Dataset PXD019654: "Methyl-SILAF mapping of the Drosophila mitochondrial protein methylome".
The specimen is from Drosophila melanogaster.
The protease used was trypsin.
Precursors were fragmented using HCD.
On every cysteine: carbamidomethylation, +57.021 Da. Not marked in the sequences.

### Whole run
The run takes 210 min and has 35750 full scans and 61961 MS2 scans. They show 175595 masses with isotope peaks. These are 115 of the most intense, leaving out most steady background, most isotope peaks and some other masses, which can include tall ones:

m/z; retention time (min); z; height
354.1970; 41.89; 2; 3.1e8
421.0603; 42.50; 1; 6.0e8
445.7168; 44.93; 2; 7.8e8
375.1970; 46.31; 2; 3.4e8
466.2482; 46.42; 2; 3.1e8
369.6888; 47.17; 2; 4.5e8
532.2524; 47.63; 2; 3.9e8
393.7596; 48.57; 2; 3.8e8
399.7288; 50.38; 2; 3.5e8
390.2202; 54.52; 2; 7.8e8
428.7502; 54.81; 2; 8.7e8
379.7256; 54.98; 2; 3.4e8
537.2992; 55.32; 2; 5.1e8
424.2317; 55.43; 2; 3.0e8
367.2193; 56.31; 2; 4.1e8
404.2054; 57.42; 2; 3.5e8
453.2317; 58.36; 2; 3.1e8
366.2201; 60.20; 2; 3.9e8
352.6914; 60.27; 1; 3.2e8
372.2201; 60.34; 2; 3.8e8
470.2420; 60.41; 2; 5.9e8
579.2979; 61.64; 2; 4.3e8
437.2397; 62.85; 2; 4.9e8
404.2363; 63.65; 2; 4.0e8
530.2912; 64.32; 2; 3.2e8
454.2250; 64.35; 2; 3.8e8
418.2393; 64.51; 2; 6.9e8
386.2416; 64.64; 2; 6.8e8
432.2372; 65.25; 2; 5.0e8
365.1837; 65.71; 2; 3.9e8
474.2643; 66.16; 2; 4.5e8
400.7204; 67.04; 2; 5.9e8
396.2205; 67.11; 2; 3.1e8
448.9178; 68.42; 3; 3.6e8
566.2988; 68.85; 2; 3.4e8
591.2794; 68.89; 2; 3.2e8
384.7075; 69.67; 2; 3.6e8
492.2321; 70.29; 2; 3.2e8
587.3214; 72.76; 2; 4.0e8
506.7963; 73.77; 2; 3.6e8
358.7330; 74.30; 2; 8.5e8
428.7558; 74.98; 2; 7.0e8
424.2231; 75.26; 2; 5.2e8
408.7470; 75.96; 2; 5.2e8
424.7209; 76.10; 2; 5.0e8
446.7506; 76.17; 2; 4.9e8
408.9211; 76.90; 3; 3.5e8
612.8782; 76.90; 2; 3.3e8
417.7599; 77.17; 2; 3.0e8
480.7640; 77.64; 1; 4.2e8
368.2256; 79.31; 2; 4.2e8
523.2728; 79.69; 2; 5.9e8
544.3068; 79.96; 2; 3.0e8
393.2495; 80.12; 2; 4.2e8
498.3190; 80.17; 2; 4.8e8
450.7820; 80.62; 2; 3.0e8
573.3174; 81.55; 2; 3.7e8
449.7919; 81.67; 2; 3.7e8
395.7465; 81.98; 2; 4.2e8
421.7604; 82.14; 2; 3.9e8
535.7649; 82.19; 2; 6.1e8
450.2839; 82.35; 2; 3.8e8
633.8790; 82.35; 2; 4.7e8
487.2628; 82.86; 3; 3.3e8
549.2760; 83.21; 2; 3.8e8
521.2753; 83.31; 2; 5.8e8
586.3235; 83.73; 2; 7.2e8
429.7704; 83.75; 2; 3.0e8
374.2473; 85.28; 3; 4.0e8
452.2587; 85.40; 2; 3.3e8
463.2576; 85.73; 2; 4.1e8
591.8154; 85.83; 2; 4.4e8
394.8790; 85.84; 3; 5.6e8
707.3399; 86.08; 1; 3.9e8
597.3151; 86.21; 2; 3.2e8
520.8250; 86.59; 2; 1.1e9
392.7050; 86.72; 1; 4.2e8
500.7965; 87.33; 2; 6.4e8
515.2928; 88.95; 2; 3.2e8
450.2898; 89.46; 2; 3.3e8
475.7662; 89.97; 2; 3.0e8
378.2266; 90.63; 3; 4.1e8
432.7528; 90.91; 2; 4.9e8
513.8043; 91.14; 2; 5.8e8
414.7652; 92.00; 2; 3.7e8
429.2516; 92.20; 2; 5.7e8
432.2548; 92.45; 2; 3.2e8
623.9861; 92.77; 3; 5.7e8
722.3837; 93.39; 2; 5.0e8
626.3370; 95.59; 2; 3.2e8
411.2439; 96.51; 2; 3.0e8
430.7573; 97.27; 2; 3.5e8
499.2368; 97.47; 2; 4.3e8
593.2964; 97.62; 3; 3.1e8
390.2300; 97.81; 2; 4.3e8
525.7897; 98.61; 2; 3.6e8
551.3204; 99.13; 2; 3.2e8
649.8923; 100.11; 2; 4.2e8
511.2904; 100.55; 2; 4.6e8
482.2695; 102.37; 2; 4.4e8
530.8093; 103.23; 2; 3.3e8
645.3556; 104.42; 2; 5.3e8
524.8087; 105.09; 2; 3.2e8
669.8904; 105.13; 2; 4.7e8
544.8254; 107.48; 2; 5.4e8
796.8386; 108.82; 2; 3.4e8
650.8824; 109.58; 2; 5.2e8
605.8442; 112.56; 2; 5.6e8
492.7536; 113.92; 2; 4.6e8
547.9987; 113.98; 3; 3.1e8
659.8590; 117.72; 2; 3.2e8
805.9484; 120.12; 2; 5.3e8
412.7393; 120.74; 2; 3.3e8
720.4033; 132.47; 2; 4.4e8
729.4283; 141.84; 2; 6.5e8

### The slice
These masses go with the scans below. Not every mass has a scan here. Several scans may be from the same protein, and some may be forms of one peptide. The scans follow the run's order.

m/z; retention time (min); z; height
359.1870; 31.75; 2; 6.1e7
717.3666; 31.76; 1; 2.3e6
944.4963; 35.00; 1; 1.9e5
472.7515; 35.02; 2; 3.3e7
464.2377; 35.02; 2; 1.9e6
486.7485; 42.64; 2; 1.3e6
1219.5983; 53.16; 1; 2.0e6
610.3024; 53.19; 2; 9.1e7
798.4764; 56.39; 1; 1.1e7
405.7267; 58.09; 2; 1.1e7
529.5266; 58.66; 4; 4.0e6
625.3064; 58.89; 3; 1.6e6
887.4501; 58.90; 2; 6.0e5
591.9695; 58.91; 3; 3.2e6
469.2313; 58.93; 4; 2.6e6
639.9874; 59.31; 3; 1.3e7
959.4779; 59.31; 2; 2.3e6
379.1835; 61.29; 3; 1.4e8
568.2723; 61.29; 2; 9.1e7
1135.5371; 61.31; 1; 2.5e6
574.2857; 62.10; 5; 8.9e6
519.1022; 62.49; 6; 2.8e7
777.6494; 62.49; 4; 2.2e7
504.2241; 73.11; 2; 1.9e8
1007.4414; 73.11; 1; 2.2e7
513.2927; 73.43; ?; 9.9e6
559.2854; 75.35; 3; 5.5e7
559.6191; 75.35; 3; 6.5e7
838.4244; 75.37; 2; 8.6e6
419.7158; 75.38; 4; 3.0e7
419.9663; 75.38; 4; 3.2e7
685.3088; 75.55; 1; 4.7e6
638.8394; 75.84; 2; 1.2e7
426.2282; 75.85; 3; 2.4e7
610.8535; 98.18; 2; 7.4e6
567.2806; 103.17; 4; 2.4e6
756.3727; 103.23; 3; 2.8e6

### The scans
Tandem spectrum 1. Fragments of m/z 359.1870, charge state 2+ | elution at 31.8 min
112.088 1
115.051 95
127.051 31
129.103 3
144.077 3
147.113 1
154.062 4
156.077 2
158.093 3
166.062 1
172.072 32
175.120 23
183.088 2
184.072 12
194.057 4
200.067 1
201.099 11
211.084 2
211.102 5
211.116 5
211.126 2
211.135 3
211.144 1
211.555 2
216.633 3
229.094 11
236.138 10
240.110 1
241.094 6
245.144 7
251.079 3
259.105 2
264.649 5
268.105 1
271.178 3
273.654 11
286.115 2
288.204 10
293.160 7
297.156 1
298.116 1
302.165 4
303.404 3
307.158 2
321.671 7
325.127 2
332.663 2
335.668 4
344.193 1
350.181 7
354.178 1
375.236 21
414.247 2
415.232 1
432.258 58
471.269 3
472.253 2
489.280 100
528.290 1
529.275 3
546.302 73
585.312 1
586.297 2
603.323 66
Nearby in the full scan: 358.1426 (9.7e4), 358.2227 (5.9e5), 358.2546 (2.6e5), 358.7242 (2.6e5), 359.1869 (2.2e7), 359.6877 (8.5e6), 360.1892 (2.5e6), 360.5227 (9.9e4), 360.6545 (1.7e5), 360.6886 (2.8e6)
Ion assignments:
  112.088 immonium R-NH3
  115.051 b2
  144.077 a3
  154.062 b3-H2O
  158.093 y1-NH3
  172.072 b3
  175.120 y1
  201.099 a4
  211.084 b4-H2O
  216.633 y4^2+
  229.094 b4
  236.138 y5-H2O^2+
  245.144 y5^2+
  259.105 GGGS internal
  264.649 y6-H2O^2+
  268.105 b5-H2O
  271.178 y2-NH3
  273.654 y6^2+
  286.115 b5
  288.204 y2
  293.160 y7-H2O^2+
  302.165 y7^2+
  321.671 y8-H2O^2+
  325.127 b6-H2O
  350.181 precursor-H2O^2+
  375.236 y3
  414.247 y4-H2O
  415.232 y4-NH3
  432.258 y4
  471.269 y5-H2O
  472.253 y5-NH3
  489.280 y5
  528.290 y6-H2O
  529.275 y6-NH3
  546.302 y6
  585.312 y7-H2O
  586.297 y7-NH3
  603.323 y7
Matches:
1. GGGGGGSIR (99%)
From: ATP synthase F1 subunit epsilon (BcDNA:RE33866, Q0E8X8)

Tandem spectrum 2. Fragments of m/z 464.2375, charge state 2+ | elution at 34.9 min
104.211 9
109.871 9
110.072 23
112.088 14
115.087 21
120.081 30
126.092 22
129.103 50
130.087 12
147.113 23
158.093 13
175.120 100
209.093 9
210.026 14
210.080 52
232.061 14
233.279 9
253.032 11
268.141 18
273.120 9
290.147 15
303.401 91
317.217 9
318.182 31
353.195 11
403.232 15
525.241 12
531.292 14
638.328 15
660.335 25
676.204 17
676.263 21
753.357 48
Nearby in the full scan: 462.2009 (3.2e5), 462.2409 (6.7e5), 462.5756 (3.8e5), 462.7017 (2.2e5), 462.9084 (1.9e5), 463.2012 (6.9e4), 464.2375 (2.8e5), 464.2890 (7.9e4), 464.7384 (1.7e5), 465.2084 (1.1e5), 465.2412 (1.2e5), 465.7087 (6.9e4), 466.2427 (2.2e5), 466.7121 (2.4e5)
Ion assignments:
  112.088 immonium R-NH3
  158.093 y1-NH3
  175.120 y1
  268.141 b2
  273.120 y2-NH3
  290.147 y2
  403.232 y3
  525.241 b4
  531.292 y4
  638.328 b5
  660.335 y5
  753.357 b6
Matches:
1. [-17.0265]-QREQLDR (99%)
From: ATP synthase F1 subunit epsilon (BcDNA:RE33866, Q0E8X8)

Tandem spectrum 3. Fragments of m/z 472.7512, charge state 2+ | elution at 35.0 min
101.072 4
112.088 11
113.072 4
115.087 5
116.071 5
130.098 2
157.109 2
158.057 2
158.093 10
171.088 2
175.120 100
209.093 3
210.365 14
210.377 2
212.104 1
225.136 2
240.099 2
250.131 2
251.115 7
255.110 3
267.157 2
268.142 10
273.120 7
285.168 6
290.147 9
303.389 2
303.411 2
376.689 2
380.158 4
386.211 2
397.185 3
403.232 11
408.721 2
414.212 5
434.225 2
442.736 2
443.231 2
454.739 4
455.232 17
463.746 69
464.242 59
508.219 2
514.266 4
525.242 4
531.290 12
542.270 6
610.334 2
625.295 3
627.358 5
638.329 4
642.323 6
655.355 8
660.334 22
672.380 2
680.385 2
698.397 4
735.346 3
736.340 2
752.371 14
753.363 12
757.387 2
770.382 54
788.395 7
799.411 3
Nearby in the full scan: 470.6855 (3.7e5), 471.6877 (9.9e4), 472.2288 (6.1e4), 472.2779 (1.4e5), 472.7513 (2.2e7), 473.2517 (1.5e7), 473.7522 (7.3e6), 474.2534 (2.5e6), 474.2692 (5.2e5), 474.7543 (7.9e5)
Against scan 2, this peptide measures about 17.03 Da heavier. The peaks in common include that scan's y1, y2, y3, y4 and y5. Moved by the same mass: that scan's b2 to 285.168, b4 to 542.270, b5 to 655.355, b6 to 770.382.
Ion assignments:
  101.072 a1
  112.088 immonium R-NH3
  157.109 y1-H2O
  158.093 y1-NH3
  175.120 y1
  267.157 b2-H2O
  268.142 b2-NH3
  273.120 y2-NH3
  285.168 b2
  290.147 y2
  376.689 b6-H2O^2+
  397.185 b3-NH3
  403.232 y3
  408.721 y6^2+
  414.212 b3
  463.746 precursor-H2O^2+
  464.242 precursor-NH3^2+
  514.266 y4-NH3
  525.242 b4-NH3
  531.290 y4
  542.270 b4
  627.358 a5
  638.329 b5-NH3
  642.323 y5-H2O
  655.355 b5
  660.334 y5
  752.371 b6-H2O
  770.382 b6
  799.411 y6-NH3
Matches:
1. QREQLDR (99%)
From: ATP synthase F1 subunit epsilon (BcDNA:RE33866, Q0E8X8)

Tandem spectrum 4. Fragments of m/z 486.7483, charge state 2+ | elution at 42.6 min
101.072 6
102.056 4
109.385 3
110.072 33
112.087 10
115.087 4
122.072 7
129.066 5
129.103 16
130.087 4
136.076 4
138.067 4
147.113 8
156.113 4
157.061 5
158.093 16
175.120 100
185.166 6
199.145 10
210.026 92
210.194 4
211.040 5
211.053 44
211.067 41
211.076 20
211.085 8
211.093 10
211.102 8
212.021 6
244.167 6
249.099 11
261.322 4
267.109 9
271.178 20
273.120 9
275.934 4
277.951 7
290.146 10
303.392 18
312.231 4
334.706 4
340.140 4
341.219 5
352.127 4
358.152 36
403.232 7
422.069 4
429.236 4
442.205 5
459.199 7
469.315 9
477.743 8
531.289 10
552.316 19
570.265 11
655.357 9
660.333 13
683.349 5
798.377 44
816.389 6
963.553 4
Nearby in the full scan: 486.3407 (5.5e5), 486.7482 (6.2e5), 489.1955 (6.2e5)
Relative to scan 3, the neutral mass is about 27.99 Da heavier. Shared peaks include scan 3's y1, y2, y3, y4 and y5. Moved by the same mass: scan 3's b3 to 442.205, b4 to 570.265, b5 to 683.349, b6 to 798.377.
Ion assignments:
  101.072 immonium Q
  102.056 immonium E
  112.087 immonium R-NH3
  129.066 a1
  157.061 b1
  158.093 y1-NH3
  175.120 y1
  273.120 y2-NH3
  290.146 y2
  403.232 y3
  442.205 b3
  477.743 precursor-H2O^2+
  531.289 y4
  570.265 b4
  655.357 a5
  660.333 y5
  683.349 b5
  798.377 b6
Matches:
1. [+27.9949]-QREQLDR (85%)
From: ATP synthase F1 subunit epsilon (BcDNA:RE33866, Q0E8X8)

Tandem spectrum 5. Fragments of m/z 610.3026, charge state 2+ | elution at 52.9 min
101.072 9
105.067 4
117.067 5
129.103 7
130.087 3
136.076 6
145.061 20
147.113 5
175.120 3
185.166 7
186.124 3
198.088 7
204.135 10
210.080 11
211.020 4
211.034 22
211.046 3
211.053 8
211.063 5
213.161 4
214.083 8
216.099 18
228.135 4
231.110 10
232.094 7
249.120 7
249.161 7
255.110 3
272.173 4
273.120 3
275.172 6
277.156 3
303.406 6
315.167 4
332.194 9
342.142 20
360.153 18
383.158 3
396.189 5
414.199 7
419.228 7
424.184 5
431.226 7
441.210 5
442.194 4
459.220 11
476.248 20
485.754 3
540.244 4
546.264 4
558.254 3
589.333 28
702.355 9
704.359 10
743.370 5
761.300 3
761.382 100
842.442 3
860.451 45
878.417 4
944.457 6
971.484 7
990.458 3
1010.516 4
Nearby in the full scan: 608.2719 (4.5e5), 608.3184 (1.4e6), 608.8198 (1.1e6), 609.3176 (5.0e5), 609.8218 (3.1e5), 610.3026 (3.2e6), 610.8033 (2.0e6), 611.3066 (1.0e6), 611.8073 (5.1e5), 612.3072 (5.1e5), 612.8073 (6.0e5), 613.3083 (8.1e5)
Ion assignments:
  101.072 immonium Q
  117.067 a2
  129.103 y1-H2O
  130.087 y1-NH3
  145.061 b2
  147.113 y1
  186.124 y2-H2O
  198.088 SQ-H2O internal
  204.135 y2
  214.083 b3-H2O
  216.099 SQ internal
  228.135 QV internal
  232.094 b3
  255.110 GSQ-H2O internal
  273.120 GSQ internal
  275.172 y3
  315.167 y4-NH3
  332.194 y4
  342.142 b4-H2O
  360.153 b4
  419.228 y5
  431.226 a5
  441.210 b5-H2O
  442.194 b5-NH3
  459.220 b5
  476.248 y6
  485.754 y11-H2O^2+
  589.333 y7
  704.359 y8
  743.370 y9-H2O
  761.382 y9
  842.442 y10-H2O
  860.451 y10
  971.484 y11-NH3
Matches:
1. SGSQVGDLGSGAGK (99%)
From: ATP synthase F1 subunit epsilon (BcDNA:RE33866, Q0E8X8)

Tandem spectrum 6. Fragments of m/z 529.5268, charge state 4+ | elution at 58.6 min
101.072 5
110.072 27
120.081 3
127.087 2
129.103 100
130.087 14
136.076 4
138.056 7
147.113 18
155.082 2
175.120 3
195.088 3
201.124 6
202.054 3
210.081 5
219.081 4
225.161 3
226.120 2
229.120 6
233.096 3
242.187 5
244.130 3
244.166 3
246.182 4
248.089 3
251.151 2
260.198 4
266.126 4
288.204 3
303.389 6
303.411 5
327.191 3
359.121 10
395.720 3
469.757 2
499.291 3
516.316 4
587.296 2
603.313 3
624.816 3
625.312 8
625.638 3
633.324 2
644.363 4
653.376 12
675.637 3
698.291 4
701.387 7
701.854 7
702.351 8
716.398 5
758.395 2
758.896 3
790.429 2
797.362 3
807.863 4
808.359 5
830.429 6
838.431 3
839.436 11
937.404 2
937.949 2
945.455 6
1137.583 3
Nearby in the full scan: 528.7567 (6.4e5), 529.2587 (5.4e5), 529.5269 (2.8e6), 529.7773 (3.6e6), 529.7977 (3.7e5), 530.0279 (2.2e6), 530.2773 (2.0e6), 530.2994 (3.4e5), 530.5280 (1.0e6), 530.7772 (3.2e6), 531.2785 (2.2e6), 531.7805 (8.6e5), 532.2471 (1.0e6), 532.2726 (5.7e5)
Ion assignments:
  101.072 immonium Q
  110.072 immonium H
  120.081 immonium F
  129.103 y1-H2O
  130.087 y1-NH3
  147.113 y1
  225.161 b2-NH3
  242.187 b2
  260.198 y2
  327.191 y5^2+
  359.121 N[+0.9840]DQ internal
  395.720 y6^2+
  499.291 y4-NH3
  516.316 y4
  624.816 y10-NH3^2+
  633.324 y10^2+
  653.376 y5
  701.854 y11^2+
  702.351 y11^2+ 13C
  758.395 y12^2+
  758.896 y12^2+ 13C
  790.429 y6
  1137.583 y9
Matches:
1. LKN[+0.9840]DQIHQAEFHHQQIK (70%)
2. LKNDQ[+0.9840]IHQAEFHHQQIK (15%)
3. LKNDQIHQAEFHHQQIK selected as M+1 (5%)
From: ATP synthase F1 subunit epsilon (BcDNA:RE33866, Q0E8X8)

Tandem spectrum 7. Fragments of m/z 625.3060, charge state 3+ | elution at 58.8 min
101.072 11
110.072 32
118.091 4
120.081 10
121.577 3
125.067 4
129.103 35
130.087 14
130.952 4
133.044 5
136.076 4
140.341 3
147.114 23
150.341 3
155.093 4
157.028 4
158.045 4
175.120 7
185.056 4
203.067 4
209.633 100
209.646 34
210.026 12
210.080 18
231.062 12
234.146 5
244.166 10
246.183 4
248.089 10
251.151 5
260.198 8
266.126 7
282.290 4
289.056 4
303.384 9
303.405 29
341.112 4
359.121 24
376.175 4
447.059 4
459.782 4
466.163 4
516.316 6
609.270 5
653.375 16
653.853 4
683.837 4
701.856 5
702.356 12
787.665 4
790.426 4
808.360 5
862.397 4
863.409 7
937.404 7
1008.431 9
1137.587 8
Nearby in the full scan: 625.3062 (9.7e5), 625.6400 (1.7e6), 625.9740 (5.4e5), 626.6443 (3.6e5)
Ion assignments:
  101.072 immonium Q
  110.072 immonium H
  120.081 immonium F
  129.103 y1-H2O
  130.087 y1-NH3
  147.114 y1
  203.067 a2
  231.062 b2
  260.198 y2
  341.112 b3-H2O
  359.121 b3
  516.316 y4
  609.270 b5
  653.375 y5
  701.856 y11^2+
  808.360 b7
  937.404 b8
  1137.587 y9
Matches:
1. N[+0.9840]DQIHQAEFHHQQIK (98%)
From: ATP synthase F1 subunit epsilon (BcDNA:RE33866, Q0E8X8)

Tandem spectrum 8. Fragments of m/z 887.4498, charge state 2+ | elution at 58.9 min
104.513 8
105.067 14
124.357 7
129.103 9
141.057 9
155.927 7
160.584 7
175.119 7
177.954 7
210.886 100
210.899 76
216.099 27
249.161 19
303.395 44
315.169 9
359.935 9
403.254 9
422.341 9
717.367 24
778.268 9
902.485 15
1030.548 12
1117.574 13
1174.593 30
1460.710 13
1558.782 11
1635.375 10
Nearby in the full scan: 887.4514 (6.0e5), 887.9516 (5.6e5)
Ion assignments:
  175.119 y1
  216.099 b2
  315.169 b3
  717.367 y9
  902.485 y11
  1030.548 y13
  1117.574 y14
  1174.593 y15
Matches:
1. SQVGDLGSGAGKGGGGGGSIR (90%)
From: ATP synthase F1 subunit epsilon (BcDNA:RE33866, Q0E8X8)

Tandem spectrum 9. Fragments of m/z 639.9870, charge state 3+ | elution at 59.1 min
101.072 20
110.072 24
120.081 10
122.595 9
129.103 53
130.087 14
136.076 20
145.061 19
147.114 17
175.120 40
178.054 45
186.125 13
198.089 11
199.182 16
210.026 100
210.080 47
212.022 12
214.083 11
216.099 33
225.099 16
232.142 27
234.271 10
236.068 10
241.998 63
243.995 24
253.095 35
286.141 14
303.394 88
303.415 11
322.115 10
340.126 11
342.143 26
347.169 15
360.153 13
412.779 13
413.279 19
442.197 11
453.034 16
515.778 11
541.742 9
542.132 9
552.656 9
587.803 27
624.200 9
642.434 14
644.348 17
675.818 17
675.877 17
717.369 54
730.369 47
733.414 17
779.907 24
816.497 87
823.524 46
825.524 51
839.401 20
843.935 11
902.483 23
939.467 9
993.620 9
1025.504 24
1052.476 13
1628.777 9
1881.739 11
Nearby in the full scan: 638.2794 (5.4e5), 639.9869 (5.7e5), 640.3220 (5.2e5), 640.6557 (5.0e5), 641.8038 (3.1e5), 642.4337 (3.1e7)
Against scan 8, the neutral mass is about 144.05 Da heavier. Shared peaks include that scan's y1, y9 and y11. Shifted by that mass: that scan's b2 to 360.153 (b4 here).
Ion assignments:
  101.072 immonium Q
  145.061 b2
  175.120 y1
  198.089 SGA-H2O internal
  214.083 b3-H2O
  216.099 SGA internal
  286.141 GDL internal
  342.143 b4-H2O
  360.153 b4
  442.197 b5-NH3
  515.778 y13^2+
  587.803 y15^2+
  644.348 y16^2+
  717.369 y9
  730.369 y18^2+
  779.907 y19^2+
  843.935 y20^2+
  902.483 y11
Matches:
1. SGSQVGDLGSGAGKGGGGGGSIR (90%)
From: ATP synthase F1 subunit epsilon (BcDNA:RE33866, Q0E8X8)

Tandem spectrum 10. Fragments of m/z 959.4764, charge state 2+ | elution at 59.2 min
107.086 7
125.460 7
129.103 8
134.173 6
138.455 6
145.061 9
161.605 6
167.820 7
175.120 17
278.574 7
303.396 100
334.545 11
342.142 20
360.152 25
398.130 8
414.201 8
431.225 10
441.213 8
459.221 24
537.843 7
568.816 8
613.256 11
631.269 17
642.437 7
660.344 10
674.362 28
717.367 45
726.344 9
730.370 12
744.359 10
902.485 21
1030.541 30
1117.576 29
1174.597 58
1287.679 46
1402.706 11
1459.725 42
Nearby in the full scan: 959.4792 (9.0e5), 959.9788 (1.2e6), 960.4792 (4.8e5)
The same neutral mass as scan 9, in a different charge state and at about the same time. Recurring here: scan 9's b2, b4, y1, y9, y11 and y18^2+.
Ion assignments:
  145.061 b2
  175.120 y1
  342.142 b4-H2O
  360.152 b4
  431.225 a5
  441.213 b5-H2O
  459.221 b5
  613.256 b7-H2O
  631.269 b7
  660.344 y8
  717.367 y9
  726.344 b8-H2O
  730.370 y18^2+
  744.359 b8
  902.485 y11
  1030.541 y13
  1117.576 y14
  1174.597 y15
  1287.679 y16
  1402.706 y17
  1459.725 y18
Matches:
1. SGSQVGDLGSGAGKGGGGGGSIR (99%)
From: ATP synthase F1 subunit epsilon (BcDNA:RE33866, Q0E8X8)

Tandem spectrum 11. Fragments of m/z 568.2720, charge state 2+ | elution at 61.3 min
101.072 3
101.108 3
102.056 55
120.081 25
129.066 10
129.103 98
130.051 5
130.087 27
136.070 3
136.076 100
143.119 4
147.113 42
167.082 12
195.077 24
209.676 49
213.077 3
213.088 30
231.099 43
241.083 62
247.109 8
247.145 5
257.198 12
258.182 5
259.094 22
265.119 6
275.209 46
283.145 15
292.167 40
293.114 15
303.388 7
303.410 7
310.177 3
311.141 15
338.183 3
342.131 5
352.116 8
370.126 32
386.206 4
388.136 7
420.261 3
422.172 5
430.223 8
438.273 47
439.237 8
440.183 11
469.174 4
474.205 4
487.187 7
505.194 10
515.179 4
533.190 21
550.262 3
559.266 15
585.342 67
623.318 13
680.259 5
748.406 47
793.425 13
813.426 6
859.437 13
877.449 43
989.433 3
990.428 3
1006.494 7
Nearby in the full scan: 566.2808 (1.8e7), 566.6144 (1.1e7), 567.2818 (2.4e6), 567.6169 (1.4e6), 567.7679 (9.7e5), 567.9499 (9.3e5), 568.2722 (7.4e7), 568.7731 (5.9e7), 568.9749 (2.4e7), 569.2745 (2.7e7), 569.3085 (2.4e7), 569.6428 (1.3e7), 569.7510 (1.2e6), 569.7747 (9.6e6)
Ion assignments:
  101.108 immonium K
  102.056 a1
  120.081 immonium F
  129.103 y1-H2O
  130.087 y1-NH3
  136.076 immonium Y
  147.113 y1
  231.099 a2
  241.083 b2-H2O
  257.198 y2-H2O
  258.182 y2-NH3
  259.094 b2
  265.119 EY-CO internal
  275.209 y2
  283.145 YF-CO internal
  292.167 YK internal
  293.114 EY internal
  311.141 YF internal
  370.126 b3-H2O
  388.136 b3
  420.261 y3-H2O
  422.172 EYF-H2O internal
  430.223 y6-H2O^2+
  438.273 y3
  439.237 FYK internal
  440.183 EYF internal
  474.205 YFY internal
  533.190 b4-H2O
  559.266 precursor-H2O^2+
  585.342 y4
  680.259 b5-H2O
  748.406 y5
  859.437 y6-H2O
  877.449 y6
  989.433 b7
  990.428 b7 13C
  1006.494 y7
Matches:
1. EEEYFYKK (99%)
From: ATP synthase F1 subunit epsilon (BcDNA:RE33866, Q0E8X8)

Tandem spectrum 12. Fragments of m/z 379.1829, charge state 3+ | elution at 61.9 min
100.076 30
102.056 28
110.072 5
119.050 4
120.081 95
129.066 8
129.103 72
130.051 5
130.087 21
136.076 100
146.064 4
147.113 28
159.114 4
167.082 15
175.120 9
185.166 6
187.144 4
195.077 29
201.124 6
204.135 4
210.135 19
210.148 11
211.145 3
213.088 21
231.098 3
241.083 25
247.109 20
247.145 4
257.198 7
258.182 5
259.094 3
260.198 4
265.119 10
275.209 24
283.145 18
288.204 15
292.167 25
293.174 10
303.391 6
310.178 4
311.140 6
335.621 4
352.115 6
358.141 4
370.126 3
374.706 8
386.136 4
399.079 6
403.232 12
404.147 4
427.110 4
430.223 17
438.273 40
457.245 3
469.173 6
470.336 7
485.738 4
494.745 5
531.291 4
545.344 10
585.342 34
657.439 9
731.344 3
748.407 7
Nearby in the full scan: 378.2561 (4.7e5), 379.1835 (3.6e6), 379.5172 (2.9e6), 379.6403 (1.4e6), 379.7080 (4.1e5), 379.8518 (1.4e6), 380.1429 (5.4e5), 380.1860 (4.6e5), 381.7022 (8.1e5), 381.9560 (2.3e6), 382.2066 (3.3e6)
The same neutral mass as scan 11, at another charge. Recurring here: that scan's b2, y1, y2, y3, y4 and y5.
Ion assignments:
  102.056 a1
  120.081 immonium F
  129.103 y1-H2O
  130.087 y1-NH3
  136.076 immonium Y
  147.113 y1
  231.098 a2
  241.083 b2-H2O
  257.198 y2-H2O
  258.182 y2-NH3
  259.094 b2
  275.209 y2
  283.145 YF-CO internal
  292.167 YK internal
  293.174 y4^2+
  311.140 YF internal
  370.126 b3-H2O
  374.706 y5^2+
  430.223 y6-H2O^2+
  438.273 y3
  494.745 y7-H2O^2+
  585.342 y4
  748.407 y5
Matches:
1. EEEYFYKK (99%)
From: ATP synthase F1 subunit epsilon (BcDNA:RE33866, Q0E8X8)

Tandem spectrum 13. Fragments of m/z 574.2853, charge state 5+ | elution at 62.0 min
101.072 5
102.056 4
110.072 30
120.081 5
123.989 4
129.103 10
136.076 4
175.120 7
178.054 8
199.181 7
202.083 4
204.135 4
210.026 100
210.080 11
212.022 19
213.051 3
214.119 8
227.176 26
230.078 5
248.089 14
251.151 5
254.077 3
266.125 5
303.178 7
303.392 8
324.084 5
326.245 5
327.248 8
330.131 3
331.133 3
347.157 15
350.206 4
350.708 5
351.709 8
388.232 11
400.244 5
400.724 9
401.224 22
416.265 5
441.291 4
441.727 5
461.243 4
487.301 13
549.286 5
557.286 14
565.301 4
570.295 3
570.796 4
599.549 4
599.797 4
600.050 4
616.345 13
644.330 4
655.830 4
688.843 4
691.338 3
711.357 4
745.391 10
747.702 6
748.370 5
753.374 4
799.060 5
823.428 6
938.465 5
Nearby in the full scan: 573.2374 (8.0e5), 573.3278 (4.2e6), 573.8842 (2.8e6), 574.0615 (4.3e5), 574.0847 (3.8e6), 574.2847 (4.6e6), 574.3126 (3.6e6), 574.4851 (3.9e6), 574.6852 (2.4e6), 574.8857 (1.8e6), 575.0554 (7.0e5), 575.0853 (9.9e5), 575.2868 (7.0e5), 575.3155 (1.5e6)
Ion assignments:
  101.072 immonium Q
  102.056 immonium E
  110.072 immonium H
  120.081 immonium F
  175.120 y1
  202.083 a2
  213.051 b2-NH3
  230.078 b2
  303.178 y2
  330.131 EEA internal
  416.265 y3
  441.727 y7^2+
  487.301 y4
  549.286 y13^3+
  570.295 y9^2+
  570.796 y9^2+ 13C
  616.345 y5
  745.391 y6
  753.374 y18^3+
  799.060 y19^3+
  823.428 y13^2+
Matches:
1. NDQIHQAEFHHQQIKEHEEAIQR selected as M+2 (98%)
From: ATP synthase F1 subunit epsilon (BcDNA:RE33866, Q0E8X8)

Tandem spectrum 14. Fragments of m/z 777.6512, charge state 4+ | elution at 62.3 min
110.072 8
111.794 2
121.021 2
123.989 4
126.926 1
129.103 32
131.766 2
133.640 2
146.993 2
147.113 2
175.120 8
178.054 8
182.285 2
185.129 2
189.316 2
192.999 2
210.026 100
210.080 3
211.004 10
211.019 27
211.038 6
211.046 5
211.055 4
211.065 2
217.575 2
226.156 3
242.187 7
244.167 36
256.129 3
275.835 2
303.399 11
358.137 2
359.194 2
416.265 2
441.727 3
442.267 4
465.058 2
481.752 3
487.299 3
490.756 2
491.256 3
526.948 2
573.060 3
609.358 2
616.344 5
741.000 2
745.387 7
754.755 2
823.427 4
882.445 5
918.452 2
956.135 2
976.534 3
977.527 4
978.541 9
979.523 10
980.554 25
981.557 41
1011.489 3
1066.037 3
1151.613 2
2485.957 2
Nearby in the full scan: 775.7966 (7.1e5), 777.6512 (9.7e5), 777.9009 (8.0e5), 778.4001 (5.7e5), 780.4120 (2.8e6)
Ion assignments:
  110.072 immonium H
  175.120 y1
  242.187 b2
  416.265 y3
  441.727 y7^2+
  487.299 y4
  616.344 y5
  745.387 y6
  823.427 y13^2+
  882.445 y7
  977.527 b8
  1011.489 y8
Matches:
1. LKNDQIHQAEFHHQQIKEHEEAIQR selected as M+1 (90%)
From: ATP synthase F1 subunit epsilon (BcDNA:RE33866, Q0E8X8)

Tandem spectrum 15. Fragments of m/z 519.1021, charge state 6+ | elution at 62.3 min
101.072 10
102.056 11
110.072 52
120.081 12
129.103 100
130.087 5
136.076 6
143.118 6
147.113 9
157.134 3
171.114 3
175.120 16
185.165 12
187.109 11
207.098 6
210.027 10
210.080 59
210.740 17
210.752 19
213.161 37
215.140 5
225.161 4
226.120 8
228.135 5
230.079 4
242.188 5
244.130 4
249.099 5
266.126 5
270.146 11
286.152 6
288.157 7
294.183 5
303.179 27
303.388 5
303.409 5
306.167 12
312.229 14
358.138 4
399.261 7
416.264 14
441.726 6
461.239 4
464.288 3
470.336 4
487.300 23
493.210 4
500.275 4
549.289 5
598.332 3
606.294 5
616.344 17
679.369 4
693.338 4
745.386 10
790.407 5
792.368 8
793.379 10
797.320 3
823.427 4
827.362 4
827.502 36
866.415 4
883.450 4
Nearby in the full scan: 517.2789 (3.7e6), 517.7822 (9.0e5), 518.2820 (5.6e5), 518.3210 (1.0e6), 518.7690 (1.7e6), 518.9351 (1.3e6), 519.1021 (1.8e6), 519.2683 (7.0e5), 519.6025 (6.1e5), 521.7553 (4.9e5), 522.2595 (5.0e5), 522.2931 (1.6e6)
Ion assignments:
  101.072 immonium Q
  102.056 immonium E
  110.072 immonium H
  120.081 immonium F
  175.120 y1
  225.161 b2-NH3
  242.188 b2
  286.152 y2-NH3
  303.179 y2
  358.138 NDQ internal
  416.264 y3
  441.726 y7^2+
  487.300 y4
  549.289 y13^3+
  598.332 y5-H2O
  616.344 y5
  745.386 y6
  823.427 y13^2+
  883.450 y14-NH3^2+
Matches:
1. LKNDQIHQAEFHHQQIKEHEEAIQR selected as M+3 (75%)
2. LKN[+0.9840]DQIHQAEFHHQQIKEHEEAIQR selected as M+2 (5%)
From: ATP synthase F1 subunit epsilon (BcDNA:RE33866, Q0E8X8)

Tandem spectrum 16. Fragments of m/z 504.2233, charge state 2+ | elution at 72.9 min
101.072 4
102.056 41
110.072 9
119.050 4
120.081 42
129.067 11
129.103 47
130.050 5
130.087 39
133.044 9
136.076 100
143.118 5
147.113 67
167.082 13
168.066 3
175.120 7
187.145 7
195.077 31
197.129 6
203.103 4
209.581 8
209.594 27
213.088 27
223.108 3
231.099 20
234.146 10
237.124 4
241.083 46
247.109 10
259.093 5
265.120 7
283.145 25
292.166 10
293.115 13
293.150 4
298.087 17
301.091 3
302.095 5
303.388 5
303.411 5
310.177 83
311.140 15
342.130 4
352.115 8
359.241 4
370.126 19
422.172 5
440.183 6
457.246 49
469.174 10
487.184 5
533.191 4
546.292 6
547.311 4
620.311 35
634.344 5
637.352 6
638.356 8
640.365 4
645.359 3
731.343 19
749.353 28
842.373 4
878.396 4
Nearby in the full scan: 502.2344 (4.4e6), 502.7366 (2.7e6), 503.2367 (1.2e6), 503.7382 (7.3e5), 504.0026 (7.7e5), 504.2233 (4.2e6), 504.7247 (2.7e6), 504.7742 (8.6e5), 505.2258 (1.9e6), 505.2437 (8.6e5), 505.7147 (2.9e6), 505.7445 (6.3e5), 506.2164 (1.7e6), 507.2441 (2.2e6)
Relative to scan 12, the neutral mass is about 128.09 Da lighter. Shared peaks include that scan's b2 and y1. Shifted by that mass: scan 12's y3 to 310.177 (y2 here), y4 to 457.246 (y3 here), y5 to 620.311 (y4 here).
Ion assignments:
  102.056 a1
  120.081 immonium F
  129.103 y1-H2O
  130.087 y1-NH3
  136.076 immonium Y
  147.113 y1
  231.099 a2
  241.083 b2-H2O
  259.093 b2
  265.120 EY-CO internal
  283.145 YF-CO internal
  292.166 y2-H2O
  293.115 EY internal
  293.150 y2-NH3
  310.177 y2
  311.140 YF internal
  370.126 b3-H2O
  422.172 EYF-H2O internal
  440.183 EYF internal
  457.246 y3
  533.191 b4-H2O
  620.311 y4
  731.343 y5-H2O
  749.353 y5
  878.396 y6
Matches:
1. EEEYFYK (99%)
From: ATP synthase F1 subunit epsilon (BcDNA:RE33866, Q0E8X8)

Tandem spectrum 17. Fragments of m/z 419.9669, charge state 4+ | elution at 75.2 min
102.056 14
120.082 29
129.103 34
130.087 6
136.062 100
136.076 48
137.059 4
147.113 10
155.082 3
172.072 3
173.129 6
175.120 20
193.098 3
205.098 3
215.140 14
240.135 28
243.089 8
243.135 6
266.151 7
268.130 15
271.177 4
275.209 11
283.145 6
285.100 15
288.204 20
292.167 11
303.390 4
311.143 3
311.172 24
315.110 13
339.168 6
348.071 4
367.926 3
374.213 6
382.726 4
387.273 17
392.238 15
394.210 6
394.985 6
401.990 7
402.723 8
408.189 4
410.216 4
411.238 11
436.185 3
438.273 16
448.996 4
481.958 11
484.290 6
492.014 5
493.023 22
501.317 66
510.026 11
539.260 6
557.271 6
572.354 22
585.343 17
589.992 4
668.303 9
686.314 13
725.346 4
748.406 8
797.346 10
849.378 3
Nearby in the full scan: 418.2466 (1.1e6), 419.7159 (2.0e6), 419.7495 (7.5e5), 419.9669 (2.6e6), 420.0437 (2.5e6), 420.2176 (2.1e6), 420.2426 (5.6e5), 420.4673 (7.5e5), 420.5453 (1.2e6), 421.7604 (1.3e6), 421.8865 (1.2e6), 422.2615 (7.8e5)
Ion assignments:
  102.056 immonium E
  120.082 immonium F
  129.103 y1-H2O
  130.087 y1-NH3
  136.076 immonium Y
  147.113 y1
  215.140 a2
  243.135 b2
  275.209 y2
  438.273 y3
  585.343 y4
  748.406 y5
Matches:
1. LEAAREEEYFYKK selected as M+1 (98%)
From: ATP synthase F1 subunit epsilon (BcDNA:RE33866, Q0E8X8)

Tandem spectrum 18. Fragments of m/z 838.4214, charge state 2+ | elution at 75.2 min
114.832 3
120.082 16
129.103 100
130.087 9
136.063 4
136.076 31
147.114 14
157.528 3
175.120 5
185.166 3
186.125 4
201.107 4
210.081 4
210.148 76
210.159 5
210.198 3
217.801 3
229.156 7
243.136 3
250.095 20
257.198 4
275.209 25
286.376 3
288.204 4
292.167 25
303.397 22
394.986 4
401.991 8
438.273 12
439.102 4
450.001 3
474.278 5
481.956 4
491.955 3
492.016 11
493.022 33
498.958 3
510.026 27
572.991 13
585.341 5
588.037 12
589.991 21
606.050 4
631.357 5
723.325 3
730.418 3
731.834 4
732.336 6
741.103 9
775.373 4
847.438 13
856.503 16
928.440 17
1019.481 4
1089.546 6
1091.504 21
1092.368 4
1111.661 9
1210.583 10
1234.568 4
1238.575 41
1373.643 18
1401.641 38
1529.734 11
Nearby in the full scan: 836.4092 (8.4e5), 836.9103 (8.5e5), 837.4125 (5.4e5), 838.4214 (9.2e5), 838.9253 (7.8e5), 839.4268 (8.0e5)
Compared with scan 11, the neutral mass is about 540.30 Da heavier. Recurring here: that scan's y1, y2, y3 and y4. Shifted by that mass: that scan's b3 to 928.440 (b8 here), b7 to 1529.734 (b12 here).
Ion assignments:
  120.082 immonium F
  129.103 y1-H2O
  130.087 y1-NH3
  136.076 immonium Y
  147.114 y1
  243.136 b2
  257.198 y2-H2O
  275.209 y2
  438.273 y3
  585.341 y4
  928.440 b8
  1091.504 b9
  1210.583 a10
  1238.575 b10
  1373.643 a11
  1401.641 b11
  1529.734 b12
Matches:
1. LEAAREEEYFYKK (99%)
From: ATP synthase F1 subunit epsilon (BcDNA:RE33866, Q0E8X8)

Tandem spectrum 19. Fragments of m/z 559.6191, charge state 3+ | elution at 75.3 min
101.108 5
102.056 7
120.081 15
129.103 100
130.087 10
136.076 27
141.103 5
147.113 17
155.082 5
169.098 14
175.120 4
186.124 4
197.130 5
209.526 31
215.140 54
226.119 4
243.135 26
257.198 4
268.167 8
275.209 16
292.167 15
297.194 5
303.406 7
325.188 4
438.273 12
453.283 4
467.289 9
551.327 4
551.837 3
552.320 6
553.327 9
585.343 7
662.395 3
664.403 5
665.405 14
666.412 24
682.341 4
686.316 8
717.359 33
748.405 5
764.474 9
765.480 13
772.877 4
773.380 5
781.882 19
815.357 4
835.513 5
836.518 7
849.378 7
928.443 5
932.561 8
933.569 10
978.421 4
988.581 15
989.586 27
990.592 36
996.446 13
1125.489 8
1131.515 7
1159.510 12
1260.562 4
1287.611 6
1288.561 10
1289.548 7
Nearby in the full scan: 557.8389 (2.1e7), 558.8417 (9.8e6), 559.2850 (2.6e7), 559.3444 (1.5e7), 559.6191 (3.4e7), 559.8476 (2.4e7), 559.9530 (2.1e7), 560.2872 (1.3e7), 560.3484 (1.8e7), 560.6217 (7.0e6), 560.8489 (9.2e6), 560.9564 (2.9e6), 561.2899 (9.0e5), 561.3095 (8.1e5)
Ion assignments:
  101.108 immonium K
  102.056 immonium E
  120.081 immonium F
  129.103 y1-H2O
  130.087 y1-NH3
  136.076 immonium Y
  147.113 y1
  215.140 a2
  243.135 b2
  257.198 y2-H2O
  275.209 y2
  438.273 y3
  585.343 y4
  717.359 y11^2+
  748.405 y5
  772.877 y12-H2O^2+
  773.380 y12-H2O^2+ 13C
  781.882 y12^2+
  928.443 b8
Matches:
1. LEAAREEEYFYKK selected as M+1 (99%)
From: ATP synthase F1 subunit epsilon (BcDNA:RE33866, Q0E8X8)

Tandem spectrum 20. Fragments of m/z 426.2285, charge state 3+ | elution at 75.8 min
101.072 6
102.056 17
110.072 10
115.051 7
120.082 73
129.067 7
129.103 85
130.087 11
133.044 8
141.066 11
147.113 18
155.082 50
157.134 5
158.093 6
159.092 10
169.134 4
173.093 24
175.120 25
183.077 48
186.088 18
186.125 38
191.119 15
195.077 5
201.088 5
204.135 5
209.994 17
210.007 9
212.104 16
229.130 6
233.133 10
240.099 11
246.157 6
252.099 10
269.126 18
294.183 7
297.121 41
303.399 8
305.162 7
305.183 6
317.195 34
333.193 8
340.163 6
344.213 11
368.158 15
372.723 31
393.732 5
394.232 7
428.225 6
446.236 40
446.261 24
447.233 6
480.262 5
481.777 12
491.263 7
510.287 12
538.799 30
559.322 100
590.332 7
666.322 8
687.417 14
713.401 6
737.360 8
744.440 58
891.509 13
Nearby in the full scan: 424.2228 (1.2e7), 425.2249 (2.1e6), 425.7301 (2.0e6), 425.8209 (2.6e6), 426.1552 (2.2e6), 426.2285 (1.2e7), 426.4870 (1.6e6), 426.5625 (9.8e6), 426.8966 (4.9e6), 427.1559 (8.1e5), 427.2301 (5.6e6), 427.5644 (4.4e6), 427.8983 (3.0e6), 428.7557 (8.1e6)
Ion assignments:
  101.072 AG-CO internal
  102.056 a1
  115.051 GG internal
  120.082 immonium F
  129.067 AG internal
  158.093 y1-NH3
  173.093 a2
  175.120 y1
  183.077 b2-H2O
  186.088 AGG internal
  186.125 GK internal
  201.088 b2
  229.130 y2-NH3
  240.099 b3-H2O
  246.157 y2
  297.121 b4-H2O
  317.195 y3
  333.193 FGK internal
  344.213 y6^2+
  368.158 b5-H2O
  372.723 y7^2+
  428.225 y4-H2O
  446.236 y4
  446.261 y8^2+
  481.777 y9^2+
  510.287 y10^2+
  538.799 y11^2+
  559.322 y5
  687.417 y6
  744.440 y7
  891.509 y8
Matches:
1. EAGGAFGKLEAAR (99%)
From: ATP synthase F1 subunit epsilon (BcDNA:RE33866, Q0E8X8)

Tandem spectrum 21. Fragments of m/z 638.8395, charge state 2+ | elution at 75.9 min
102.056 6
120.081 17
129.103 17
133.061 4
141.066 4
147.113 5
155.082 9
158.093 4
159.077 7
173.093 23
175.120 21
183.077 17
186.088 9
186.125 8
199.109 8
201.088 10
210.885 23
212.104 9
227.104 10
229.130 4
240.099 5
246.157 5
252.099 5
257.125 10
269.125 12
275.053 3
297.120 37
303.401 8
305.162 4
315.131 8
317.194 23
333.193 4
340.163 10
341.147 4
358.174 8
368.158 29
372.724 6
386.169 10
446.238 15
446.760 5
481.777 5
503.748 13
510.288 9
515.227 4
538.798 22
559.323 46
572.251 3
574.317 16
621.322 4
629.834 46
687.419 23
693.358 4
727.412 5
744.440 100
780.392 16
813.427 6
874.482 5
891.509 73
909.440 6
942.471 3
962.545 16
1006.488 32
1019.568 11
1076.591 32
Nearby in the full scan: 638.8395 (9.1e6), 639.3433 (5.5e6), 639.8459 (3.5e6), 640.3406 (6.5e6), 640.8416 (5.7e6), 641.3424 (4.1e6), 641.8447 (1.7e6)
Same neutral mass as scan 20, in a different charge state and at about the same time. The peaks in common include that scan's y5, y6, y7, y7^2+, y8, y9^2+, y10^2+ and y11^2+.
Ion assignments:
  102.056 a1
  120.081 immonium F
  158.093 y1-NH3
  173.093 a2
  175.120 y1
  183.077 b2-H2O
  186.088 AGG internal
  186.125 GK internal
  201.088 b2
  229.130 y2-NH3
  240.099 b3-H2O
  246.157 y2
  257.125 AGGA internal
  297.120 b4-H2O
  315.131 b4
  317.194 y3
  333.193 FGK internal
  358.174 a5
  368.158 b5-H2O
  372.724 y7^2+
  386.169 b5
  446.238 y4
  481.777 y9^2+
  510.288 y10^2+
  515.227 b6-H2O
  538.798 y11^2+
  559.323 y5
  572.251 b7-H2O
  574.317 y12^2+
  629.834 precursor-H2O^2+
  687.419 y6
  727.412 y7-NH3
  744.440 y7
  813.427 b9-H2O
  874.482 y8-NH3
  891.509 y8
  942.471 b10-H2O
  962.545 y9
  1019.568 y10
  1076.591 y11
Matches:
1. EAGGAFGKLEAAR (99%)
From: ATP synthase F1 subunit epsilon (BcDNA:RE33866, Q0E8X8)

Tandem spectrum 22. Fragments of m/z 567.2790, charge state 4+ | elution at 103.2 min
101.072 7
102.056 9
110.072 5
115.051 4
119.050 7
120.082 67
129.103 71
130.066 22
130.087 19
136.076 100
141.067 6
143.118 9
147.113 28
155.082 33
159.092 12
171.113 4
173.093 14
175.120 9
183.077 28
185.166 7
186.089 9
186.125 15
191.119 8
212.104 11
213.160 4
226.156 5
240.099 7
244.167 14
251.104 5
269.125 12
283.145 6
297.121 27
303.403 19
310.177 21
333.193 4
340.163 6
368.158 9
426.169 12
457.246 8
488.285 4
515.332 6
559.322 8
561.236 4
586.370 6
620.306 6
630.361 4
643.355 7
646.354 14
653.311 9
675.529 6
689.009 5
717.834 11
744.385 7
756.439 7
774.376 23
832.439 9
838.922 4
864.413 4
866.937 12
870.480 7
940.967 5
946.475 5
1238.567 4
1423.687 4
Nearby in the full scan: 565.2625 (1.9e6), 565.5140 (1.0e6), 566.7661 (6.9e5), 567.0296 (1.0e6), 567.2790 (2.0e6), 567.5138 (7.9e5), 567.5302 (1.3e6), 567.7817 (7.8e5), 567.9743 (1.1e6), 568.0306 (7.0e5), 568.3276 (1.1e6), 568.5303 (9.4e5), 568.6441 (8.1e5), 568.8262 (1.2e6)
Ion assignments:
  102.056 a1
  115.051 GG internal
  120.082 immonium F
  129.103 y1-H2O
  130.087 y1-NH3
  136.076 immonium Y
  147.113 y1
  173.093 a2
  183.077 b2-H2O
  186.089 AGG internal
  186.125 GK internal
  240.099 b3-H2O
  297.121 b4-H2O
  310.177 y2
  333.193 FGK internal
  368.158 b5-H2O
  457.246 y3
  620.306 y4
  653.311 y10^2+
  689.009 y18^3+
  717.834 y11^2+
  774.376 y12^2+
  866.937 y14^2+
Matches:
1. EAGGAFGKLEAAREEEYFYK selected as M+1 (90%)
From: ATP synthase F1 subunit epsilon (BcDNA:RE33866, Q0E8X8)

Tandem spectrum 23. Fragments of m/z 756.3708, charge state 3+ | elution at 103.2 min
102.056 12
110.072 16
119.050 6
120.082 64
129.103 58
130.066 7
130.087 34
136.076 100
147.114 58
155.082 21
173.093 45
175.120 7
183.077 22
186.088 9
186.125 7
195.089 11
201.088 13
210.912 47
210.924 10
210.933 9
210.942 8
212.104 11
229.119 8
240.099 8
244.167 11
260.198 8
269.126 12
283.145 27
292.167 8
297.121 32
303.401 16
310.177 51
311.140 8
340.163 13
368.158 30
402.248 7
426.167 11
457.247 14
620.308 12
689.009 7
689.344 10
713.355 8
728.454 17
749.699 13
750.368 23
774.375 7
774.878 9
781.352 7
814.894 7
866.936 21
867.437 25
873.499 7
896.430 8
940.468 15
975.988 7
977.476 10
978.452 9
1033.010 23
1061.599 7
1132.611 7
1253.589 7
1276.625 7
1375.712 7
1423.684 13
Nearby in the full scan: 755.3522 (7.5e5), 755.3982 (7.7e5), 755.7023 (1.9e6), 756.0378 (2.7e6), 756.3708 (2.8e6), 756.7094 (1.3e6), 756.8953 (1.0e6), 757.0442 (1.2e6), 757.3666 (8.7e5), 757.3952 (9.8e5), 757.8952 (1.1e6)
Ion assignments:
  102.056 a1
  120.082 immonium F
  129.103 y1-H2O
  130.087 y1-NH3
  136.076 immonium Y
  147.114 y1
  173.093 a2
  183.077 b2-H2O
  186.088 AGG internal
  186.125 GK internal
  201.088 b2
  240.099 b3-H2O
  283.145 YF-CO internal
  292.167 y2-H2O
  297.121 b4-H2O
  310.177 y2
  311.140 YF internal
  368.158 b5-H2O
  457.247 y3
  620.308 y4
  689.009 y18^3+
  689.344 y18^3+ 13C
  749.699 precursor-H2O^3+
  750.368 b15-NH3^2+
  774.375 y12^2+
  774.878 y12^2+ 13C
  866.936 y14^2+
  867.437 y14^2+ 13C
  940.468 y15^2+
  975.988 y16^2+
  1033.010 y18^2+
Matches:
1. EAGGAFGKLEAAREEEYFYK selected as M+2 (90%)
From: ATP synthase F1 subunit epsilon (BcDNA:RE33866, Q0E8X8)

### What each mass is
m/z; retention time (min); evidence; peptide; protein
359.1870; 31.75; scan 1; GGGGGGSIR; ATP synthase F1 subunit epsilon (Q0E8X8)
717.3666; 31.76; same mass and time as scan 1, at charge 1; GGGGGGSIR; ATP synthase F1 subunit epsilon (Q0E8X8)
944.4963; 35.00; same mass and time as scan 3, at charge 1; QREQLDR; ATP synthase F1 subunit epsilon (Q0E8X8)
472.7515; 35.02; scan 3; QREQLDR; ATP synthase F1 subunit epsilon (Q0E8X8)
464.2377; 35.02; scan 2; [-17.0265]-QREQLDR; ATP synthase F1 subunit epsilon (Q0E8X8)
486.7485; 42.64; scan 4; [+27.9949]-QREQLDR; ATP synthase F1 subunit epsilon (Q0E8X8)
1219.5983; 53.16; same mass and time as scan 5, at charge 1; SGSQVGDLGSGAGK; ATP synthase F1 subunit epsilon (Q0E8X8)
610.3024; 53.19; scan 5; SGSQVGDLGSGAGK; ATP synthase F1 subunit epsilon (Q0E8X8)
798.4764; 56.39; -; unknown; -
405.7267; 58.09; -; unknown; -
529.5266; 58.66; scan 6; LKN[+0.9840]DQIHQAEFHHQQIK (modification uncertain); ATP synthase F1 subunit epsilon (Q0E8X8)
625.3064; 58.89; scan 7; N[+0.9840]DQIHQAEFHHQQIK; ATP synthase F1 subunit epsilon (Q0E8X8)
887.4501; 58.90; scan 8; SQVGDLGSGAGKGGGGGGSIR; ATP synthase F1 subunit epsilon (Q0E8X8)
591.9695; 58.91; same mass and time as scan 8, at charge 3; SQVGDLGSGAGKGGGGGGSIR; ATP synthase F1 subunit epsilon (Q0E8X8)
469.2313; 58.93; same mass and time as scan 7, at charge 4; N[+0.9840]DQIHQAEFHHQQIK; ATP synthase F1 subunit epsilon (Q0E8X8)
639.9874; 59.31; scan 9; SGSQVGDLGSGAGKGGGGGGSIR; ATP synthase F1 subunit epsilon (Q0E8X8)
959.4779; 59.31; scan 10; SGSQVGDLGSGAGKGGGGGGSIR; ATP synthase F1 subunit epsilon (Q0E8X8)
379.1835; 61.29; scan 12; EEEYFYKK; ATP synthase F1 subunit epsilon (Q0E8X8)
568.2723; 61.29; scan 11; EEEYFYKK; ATP synthase F1 subunit epsilon (Q0E8X8)
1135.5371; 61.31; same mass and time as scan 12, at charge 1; EEEYFYKK; ATP synthase F1 subunit epsilon (Q0E8X8)
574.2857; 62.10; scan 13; NDQIHQAEFHHQQIKEHEEAIQR selected as M+2; ATP synthase F1 subunit epsilon (Q0E8X8)
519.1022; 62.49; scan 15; LKNDQIHQAEFHHQQIKEHEEAIQR selected as M+3 (uncertain); ATP synthase F1 subunit epsilon (Q0E8X8)
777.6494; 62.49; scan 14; LKNDQIHQAEFHHQQIKEHEEAIQR selected as M+1; ATP synthase F1 subunit epsilon (Q0E8X8)
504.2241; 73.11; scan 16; EEEYFYK; ATP synthase F1 subunit epsilon (Q0E8X8)
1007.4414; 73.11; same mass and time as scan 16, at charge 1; EEEYFYK; ATP synthase F1 subunit epsilon (Q0E8X8)
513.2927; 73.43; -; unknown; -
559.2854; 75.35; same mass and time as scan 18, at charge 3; LEAAREEEYFYKK; ATP synthase F1 subunit epsilon (Q0E8X8)
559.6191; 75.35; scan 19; LEAAREEEYFYKK selected as M+1; ATP synthase F1 subunit epsilon (Q0E8X8)
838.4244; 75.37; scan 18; LEAAREEEYFYKK; ATP synthase F1 subunit epsilon (Q0E8X8)
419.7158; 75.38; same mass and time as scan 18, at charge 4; LEAAREEEYFYKK; ATP synthase F1 subunit epsilon (Q0E8X8)
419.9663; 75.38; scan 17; LEAAREEEYFYKK selected as M+1; ATP synthase F1 subunit epsilon (Q0E8X8)
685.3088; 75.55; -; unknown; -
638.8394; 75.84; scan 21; EAGGAFGKLEAAR; ATP synthase F1 subunit epsilon (Q0E8X8)
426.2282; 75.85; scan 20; EAGGAFGKLEAAR; ATP synthase F1 subunit epsilon (Q0E8X8)
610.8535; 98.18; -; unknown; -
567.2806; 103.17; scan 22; EAGGAFGKLEAAREEEYFYK selected as M+1; ATP synthase F1 subunit epsilon (Q0E8X8)
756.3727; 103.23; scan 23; EAGGAFGKLEAAREEEYFYK selected as M+2; ATP synthase F1 subunit epsilon (Q0E8X8)

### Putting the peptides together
- Scans 1, 2, 3, 4, 5, 6, 7, 8, 9, 10, 11, 12, 13, 14, 15, 16, 17, 18, 19, 20, 21, 22 and 23: 14 peptides of ATP synthase F1 subunit epsilon (BcDNA:RE33866, Q0E8X8). These scans cover residues 22-97 of its 107 residues.